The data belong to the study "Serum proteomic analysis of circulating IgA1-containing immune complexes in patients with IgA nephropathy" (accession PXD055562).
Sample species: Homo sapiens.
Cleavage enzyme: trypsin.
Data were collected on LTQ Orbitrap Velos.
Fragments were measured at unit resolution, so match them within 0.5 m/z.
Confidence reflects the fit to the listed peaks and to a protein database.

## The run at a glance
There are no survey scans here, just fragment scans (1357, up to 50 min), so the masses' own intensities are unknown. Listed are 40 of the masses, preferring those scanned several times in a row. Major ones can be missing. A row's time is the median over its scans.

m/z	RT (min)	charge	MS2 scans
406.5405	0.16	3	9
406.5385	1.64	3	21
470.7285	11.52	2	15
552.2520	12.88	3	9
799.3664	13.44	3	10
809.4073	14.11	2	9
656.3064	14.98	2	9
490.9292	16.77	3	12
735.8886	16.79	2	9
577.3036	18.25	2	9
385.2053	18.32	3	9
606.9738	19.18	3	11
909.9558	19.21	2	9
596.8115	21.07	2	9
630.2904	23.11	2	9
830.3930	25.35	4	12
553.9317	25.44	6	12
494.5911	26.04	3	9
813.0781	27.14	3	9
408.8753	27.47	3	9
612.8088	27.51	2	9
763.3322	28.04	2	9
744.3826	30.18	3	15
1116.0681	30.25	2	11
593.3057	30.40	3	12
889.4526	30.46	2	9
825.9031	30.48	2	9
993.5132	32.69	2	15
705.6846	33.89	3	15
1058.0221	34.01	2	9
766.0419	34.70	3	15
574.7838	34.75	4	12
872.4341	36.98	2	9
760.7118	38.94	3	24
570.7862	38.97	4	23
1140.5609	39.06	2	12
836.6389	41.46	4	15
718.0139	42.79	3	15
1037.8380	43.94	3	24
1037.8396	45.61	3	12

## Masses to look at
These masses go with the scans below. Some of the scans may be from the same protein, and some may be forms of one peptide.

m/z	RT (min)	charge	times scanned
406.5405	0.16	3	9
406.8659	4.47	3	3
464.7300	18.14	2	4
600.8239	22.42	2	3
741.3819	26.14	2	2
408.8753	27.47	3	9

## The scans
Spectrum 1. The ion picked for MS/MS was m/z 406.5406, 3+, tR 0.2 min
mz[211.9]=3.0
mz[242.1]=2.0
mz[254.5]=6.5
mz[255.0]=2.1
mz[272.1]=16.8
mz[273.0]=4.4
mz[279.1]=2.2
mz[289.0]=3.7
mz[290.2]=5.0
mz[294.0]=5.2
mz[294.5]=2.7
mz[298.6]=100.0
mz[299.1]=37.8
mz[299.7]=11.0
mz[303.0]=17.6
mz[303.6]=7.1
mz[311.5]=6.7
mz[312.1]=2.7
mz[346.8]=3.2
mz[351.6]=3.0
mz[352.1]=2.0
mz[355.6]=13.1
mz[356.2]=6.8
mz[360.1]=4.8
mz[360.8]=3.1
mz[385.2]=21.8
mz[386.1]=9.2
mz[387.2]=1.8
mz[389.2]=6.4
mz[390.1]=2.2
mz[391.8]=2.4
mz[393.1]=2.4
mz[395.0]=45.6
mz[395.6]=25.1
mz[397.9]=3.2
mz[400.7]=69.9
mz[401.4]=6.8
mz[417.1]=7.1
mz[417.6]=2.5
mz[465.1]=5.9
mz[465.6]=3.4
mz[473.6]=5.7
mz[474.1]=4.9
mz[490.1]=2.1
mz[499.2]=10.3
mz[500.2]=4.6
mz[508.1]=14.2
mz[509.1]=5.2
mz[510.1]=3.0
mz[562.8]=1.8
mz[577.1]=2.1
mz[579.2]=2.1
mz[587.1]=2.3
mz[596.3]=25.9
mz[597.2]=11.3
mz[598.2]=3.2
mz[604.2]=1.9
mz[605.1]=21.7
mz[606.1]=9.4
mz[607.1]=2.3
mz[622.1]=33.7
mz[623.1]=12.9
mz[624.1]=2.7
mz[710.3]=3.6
Identified fragments: 272.1 [b2] | 290.2 [y2] | 298.6 [b5 2+] | 385.2 [b3] | 393.1 [y3] | 400.7 [precursor-H2O 3+]
Match: RDLLPVMCDR, speculative
Protein: Ubiquitin carboxyl-terminal hydrolase 7 (USP7, Q93009), if the peptide is right

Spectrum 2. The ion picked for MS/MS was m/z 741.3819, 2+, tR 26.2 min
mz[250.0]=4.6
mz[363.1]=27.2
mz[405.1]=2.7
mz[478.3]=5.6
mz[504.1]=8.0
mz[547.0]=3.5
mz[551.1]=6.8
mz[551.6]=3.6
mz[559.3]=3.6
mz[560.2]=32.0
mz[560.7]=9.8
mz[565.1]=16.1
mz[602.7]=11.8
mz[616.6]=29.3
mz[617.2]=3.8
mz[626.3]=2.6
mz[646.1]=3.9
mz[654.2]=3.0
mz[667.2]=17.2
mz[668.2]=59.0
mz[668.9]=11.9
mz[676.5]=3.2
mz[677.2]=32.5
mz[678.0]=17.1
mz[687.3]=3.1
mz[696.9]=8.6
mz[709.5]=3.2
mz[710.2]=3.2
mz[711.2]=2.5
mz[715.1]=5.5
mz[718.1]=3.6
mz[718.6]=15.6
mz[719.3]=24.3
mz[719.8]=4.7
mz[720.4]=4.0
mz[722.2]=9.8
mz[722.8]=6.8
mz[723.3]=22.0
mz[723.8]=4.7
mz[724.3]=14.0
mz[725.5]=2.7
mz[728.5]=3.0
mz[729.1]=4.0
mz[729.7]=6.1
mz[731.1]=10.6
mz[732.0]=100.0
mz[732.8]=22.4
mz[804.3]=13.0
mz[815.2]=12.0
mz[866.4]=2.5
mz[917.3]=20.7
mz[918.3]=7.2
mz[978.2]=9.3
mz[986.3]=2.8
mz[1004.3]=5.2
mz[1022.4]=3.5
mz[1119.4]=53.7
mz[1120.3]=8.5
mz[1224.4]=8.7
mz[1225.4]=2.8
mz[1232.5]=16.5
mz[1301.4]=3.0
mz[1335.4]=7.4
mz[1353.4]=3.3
Identified fragments: 250.0 [y2] | 363.1 [y3] | 405.1 [b3] | 504.1 [b4] | 560.2 [b9 2+] | 565.1 [y5] | 616.6 [b10 2+] | 667.2 [b5] | 668.2 [b11 2+] | 732.0 [precursor-H2O 2+] | 804.3 [b6] | 815.2 [y7] | 917.3 [b7] | 918.3 [b7 13C] | 978.2 [y8] | 986.3 [b8-H2O] | 1004.3 [b8] | 1119.4 [b9] | 1120.3 [b9 13C] | 1224.4 [y10] | 1225.4 [y10 13C] | 1232.5 [b10] | 1335.4 [b11]
Match: TRFVYHLSDLCK, firm
Protein: Immunoglobulin J chain (JCHAIN, P01591)

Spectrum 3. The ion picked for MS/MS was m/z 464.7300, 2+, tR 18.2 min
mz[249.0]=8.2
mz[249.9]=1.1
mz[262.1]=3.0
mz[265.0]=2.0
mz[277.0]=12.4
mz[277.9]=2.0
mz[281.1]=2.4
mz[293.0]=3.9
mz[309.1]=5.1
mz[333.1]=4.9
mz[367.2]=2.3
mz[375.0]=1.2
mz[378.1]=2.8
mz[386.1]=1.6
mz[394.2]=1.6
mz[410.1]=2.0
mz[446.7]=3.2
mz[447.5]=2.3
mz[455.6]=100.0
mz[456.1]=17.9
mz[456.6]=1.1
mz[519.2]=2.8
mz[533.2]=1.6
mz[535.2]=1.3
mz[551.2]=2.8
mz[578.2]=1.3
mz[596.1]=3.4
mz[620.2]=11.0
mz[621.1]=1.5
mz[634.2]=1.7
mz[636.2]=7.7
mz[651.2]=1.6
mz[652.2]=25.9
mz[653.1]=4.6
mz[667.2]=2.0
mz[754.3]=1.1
Identified fragments: 249.0 [a2] | 262.1 [y2] | 277.0 [b2] | 333.1 [y3] | 378.1 [b3] | 455.6 [precursor-H2O 2+] | 551.2 [y5] | 596.1 [b5] | 652.2 [y6] | 653.1 [y6 13C]
Match: IYTM[Oxidation]AADK, fair
Protein: Brefeldin A-inhibited guanine nucleotide-exchange protein 3 (ARFGEF3, Q5TH69), if the peptide is right

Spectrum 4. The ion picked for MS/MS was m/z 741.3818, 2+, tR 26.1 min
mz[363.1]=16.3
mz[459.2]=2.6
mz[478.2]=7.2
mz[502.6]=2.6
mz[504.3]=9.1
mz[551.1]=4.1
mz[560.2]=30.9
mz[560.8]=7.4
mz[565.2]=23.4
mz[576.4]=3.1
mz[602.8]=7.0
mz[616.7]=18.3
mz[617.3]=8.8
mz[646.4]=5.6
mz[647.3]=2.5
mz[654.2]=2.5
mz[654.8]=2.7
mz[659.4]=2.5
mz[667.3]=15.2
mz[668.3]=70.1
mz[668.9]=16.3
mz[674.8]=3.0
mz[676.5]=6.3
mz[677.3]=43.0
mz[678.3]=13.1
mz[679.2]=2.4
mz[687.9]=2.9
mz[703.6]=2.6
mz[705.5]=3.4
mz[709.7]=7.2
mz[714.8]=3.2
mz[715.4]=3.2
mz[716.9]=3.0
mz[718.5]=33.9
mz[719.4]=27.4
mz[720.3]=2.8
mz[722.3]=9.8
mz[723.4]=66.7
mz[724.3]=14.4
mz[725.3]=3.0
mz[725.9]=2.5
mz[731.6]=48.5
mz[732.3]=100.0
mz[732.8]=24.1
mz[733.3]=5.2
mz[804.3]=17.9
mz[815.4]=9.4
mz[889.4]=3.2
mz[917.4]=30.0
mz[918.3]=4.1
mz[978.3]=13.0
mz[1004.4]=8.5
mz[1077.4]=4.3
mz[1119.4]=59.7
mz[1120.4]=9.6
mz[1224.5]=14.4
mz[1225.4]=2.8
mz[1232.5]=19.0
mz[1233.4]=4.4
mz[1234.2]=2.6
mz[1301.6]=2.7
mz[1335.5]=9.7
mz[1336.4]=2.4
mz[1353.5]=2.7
Same precursor as scan 2 and at about the same time. Shared peaks include that scan's b10 2+, b11, b11 2+, y3, y5, y7, y8 and y10.
Identified fragments: 363.1 [y3] | 478.2 [y4] | 504.3 [b4] | 560.2 [b9 2+] | 565.2 [y5] | 616.7 [b10 2+] | 667.3 [b5] | 668.3 [b11 2+] | 732.3 [precursor-H2O 2+] | 804.3 [b6] | 815.4 [y7] | 889.4 [a7] | 917.4 [b7] | 918.3 [b7 13C] | 978.3 [y8] | 1004.4 [b8] | 1077.4 [y9] | 1119.4 [b9] | 1120.4 [b9 13C] | 1224.5 [y10] | 1225.4 [y10 13C] | 1232.5 [b10] | 1233.4 [b10 13C] | 1335.5 [b11] | 1336.4 [b11 13C]
Match: TRFVYHLSDLCK, firm
Protein: Immunoglobulin J chain (JCHAIN, P01591)

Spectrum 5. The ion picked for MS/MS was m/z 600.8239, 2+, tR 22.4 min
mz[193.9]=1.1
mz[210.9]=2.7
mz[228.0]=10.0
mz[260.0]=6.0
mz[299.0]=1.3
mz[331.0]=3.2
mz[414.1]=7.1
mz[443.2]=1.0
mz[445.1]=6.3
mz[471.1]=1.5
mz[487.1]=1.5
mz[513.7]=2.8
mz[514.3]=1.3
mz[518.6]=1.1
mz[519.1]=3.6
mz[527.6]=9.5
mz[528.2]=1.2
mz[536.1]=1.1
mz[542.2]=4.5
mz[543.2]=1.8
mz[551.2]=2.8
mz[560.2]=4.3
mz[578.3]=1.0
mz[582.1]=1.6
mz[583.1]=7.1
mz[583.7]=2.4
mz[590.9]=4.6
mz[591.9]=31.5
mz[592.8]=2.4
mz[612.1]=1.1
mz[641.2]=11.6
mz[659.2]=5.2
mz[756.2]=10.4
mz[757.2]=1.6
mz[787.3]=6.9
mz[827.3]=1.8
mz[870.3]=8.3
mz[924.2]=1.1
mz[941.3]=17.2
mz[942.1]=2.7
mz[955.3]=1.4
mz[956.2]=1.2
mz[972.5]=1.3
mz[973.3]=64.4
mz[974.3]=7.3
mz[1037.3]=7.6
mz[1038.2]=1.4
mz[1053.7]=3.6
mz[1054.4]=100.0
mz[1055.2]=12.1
Identified fragments: 210.9 [b2-NH3] | 228.0 [b2] | 260.0 [y2] | 331.0 [y3] | 414.1 [b3] | 445.1 [y4] | 527.6 [b9 2+] | 551.2 [y9 2+] | 560.2 [y5] | 591.9 [precursor-H2O 2+] | 641.2 [b5] | 659.2 [y6] | 756.2 [b6] | 757.2 [b6 13C] | 787.3 [y7] | 870.3 [b7] | 941.3 [b8] | 942.1 [b8 13C] | 973.3 [y8] | 974.3 [y8 13C] | 1037.3 [b9-NH3] | 1038.2 [b9-NH3 13C] | 1054.4 [b9] | 1055.2 [b9 13C]
Match: VQWKVDNALQ, firm
Protein: Immunoglobulin kappa constant (IGKC, P01834) (or a close relative)

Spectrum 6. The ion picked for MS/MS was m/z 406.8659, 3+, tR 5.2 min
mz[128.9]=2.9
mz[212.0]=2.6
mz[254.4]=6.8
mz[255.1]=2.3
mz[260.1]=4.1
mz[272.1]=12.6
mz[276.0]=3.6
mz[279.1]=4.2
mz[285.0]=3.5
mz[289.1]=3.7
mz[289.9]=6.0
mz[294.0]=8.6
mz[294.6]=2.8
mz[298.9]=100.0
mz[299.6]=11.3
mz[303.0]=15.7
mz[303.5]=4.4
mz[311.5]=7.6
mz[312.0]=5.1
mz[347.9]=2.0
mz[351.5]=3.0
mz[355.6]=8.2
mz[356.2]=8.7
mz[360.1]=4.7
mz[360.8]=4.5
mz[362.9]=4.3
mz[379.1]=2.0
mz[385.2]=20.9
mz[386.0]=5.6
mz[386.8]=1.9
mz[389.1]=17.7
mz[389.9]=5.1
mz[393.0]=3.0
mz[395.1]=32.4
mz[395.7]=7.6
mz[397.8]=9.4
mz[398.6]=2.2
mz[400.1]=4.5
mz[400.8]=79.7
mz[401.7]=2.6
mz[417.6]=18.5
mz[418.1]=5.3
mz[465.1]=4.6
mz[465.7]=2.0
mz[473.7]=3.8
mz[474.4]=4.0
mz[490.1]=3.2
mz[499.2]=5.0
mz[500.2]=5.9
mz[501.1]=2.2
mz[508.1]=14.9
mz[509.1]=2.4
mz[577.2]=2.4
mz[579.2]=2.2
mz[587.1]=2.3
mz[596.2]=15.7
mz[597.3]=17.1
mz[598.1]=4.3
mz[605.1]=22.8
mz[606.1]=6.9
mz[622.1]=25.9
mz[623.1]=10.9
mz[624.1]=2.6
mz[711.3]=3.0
Identified fragments: no assignments
Match: no peptide assigned

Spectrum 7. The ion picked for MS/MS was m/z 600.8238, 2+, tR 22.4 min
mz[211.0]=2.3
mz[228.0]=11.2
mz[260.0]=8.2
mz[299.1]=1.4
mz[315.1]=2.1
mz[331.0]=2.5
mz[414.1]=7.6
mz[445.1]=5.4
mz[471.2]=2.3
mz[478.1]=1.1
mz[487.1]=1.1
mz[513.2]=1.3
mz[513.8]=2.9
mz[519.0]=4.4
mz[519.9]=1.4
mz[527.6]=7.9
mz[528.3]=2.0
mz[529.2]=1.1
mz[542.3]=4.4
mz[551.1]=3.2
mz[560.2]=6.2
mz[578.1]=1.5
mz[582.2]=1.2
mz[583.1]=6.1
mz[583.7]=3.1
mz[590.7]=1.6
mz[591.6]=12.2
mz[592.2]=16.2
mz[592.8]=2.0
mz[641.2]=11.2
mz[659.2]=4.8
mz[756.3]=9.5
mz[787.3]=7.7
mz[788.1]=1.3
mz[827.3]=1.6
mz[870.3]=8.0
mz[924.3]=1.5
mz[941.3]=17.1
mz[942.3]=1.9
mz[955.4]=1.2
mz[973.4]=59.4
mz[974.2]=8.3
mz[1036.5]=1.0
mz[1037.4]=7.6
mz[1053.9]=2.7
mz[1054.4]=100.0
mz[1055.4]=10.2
The same precursor as scan 5 and at about the same time. Shared peaks include scan 5's y2, y3, y4, y5, y6, y7, y8 and y9 2+.
Identified fragments: 211.0 [b2-NH3] | 228.0 [b2] | 260.0 [y2] | 331.0 [y3] | 414.1 [b3] | 445.1 [y4] | 471.2 [b8 2+] | 527.6 [b9 2+] | 551.1 [y9 2+] | 560.2 [y5] | 591.6 [precursor-H2O 2+] | 641.2 [b5] | 659.2 [y6] | 756.3 [b6] | 787.3 [y7] | 870.3 [b7] | 941.3 [b8] | 942.3 [b8 13C] | 955.4 [y8-H2O] | 973.4 [y8] | 974.2 [y8 13C] | 1037.4 [b9-NH3] | 1054.4 [b9] | 1055.4 [b9 13C]
Match: VQWKVDNALQ, firm
Protein: Immunoglobulin kappa constant (IGKC, P01834) (or a close relative)

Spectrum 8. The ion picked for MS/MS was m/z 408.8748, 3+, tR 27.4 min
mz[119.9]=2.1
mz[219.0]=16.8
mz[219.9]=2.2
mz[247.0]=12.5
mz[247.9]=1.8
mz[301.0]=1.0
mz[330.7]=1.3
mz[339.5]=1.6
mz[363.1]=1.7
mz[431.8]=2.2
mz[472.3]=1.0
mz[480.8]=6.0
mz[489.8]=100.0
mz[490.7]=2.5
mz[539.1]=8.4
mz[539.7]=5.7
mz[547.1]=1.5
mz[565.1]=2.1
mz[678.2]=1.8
Against scan 4, this peptide measures about 257.15 Da lighter. The peaks in common include scan 4's y3 and y5. Shifted by that mass, divided by the ion's charge: that scan's b4 to 247.0 (b2 here), b9 2+ to 431.8 (b7 2+ here).
Identified fragments: 219.0 [a2] | 247.0 [b2] | 363.1 [y3] | 431.8 [b7 2+] | 480.8 [y8-H2O 2+] | 489.8 [y8 2+] | 539.1 [y9 2+] | 565.1 [y5] | 678.2 [y6]
Match: FVYHLSDLCK, firm
Protein: Immunoglobulin J chain (JCHAIN, P01591)

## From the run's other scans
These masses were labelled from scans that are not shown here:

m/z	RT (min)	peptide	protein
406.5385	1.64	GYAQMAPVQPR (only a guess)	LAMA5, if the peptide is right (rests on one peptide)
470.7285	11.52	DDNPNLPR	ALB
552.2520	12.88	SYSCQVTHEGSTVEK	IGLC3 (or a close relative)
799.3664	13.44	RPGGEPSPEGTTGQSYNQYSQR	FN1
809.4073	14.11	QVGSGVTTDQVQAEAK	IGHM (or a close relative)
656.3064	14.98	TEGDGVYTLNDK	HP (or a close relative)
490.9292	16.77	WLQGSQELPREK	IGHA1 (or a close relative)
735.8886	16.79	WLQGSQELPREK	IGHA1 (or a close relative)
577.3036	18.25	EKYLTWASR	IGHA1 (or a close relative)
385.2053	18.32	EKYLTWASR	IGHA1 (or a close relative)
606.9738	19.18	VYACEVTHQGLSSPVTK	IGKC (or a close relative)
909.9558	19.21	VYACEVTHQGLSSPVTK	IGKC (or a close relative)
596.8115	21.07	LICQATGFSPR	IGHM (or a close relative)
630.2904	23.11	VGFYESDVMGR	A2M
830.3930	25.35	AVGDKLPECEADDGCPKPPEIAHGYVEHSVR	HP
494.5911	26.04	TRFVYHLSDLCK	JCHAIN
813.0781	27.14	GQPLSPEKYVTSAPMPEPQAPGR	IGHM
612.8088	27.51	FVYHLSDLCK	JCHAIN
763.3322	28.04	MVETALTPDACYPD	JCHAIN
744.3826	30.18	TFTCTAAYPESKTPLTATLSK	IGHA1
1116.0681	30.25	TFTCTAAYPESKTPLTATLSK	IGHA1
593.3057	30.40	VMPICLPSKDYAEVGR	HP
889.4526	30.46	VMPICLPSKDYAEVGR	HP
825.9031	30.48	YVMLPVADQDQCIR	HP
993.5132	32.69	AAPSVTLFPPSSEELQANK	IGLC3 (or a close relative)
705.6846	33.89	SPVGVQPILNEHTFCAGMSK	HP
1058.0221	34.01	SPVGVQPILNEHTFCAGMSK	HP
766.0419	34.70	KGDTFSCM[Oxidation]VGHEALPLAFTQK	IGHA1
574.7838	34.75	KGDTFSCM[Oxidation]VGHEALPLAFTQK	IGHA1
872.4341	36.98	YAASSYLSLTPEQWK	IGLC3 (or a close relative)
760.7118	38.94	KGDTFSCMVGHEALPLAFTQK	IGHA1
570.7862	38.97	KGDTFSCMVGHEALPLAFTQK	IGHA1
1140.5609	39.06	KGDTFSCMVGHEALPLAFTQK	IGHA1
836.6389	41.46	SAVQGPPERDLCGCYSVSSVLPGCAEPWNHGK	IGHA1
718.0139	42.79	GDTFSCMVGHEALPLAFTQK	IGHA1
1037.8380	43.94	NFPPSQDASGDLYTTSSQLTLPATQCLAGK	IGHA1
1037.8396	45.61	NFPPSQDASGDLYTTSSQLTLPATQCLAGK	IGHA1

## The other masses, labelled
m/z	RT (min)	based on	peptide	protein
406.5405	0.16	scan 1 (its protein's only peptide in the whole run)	RDLLPVMCDR (only a guess)	USP7, if the peptide is right (rests on one peptide)
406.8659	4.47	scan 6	unassigned	-
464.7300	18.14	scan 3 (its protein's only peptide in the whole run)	IYTM[Oxidation]AADK (uncertain)	ARFGEF3, if the peptide is right (rests on one peptide)
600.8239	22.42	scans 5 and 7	VQWKVDNALQ	IGKC (or a close relative)
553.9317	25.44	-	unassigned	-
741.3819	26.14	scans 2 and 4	TRFVYHLSDLCK	JCHAIN
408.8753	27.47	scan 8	FVYHLSDLCK	JCHAIN

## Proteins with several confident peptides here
- Scans 2, 4 and 8: 2 peptides of Immunoglobulin J chain (JCHAIN, P01591). These scans cover residues 81-92 of its 159 residues.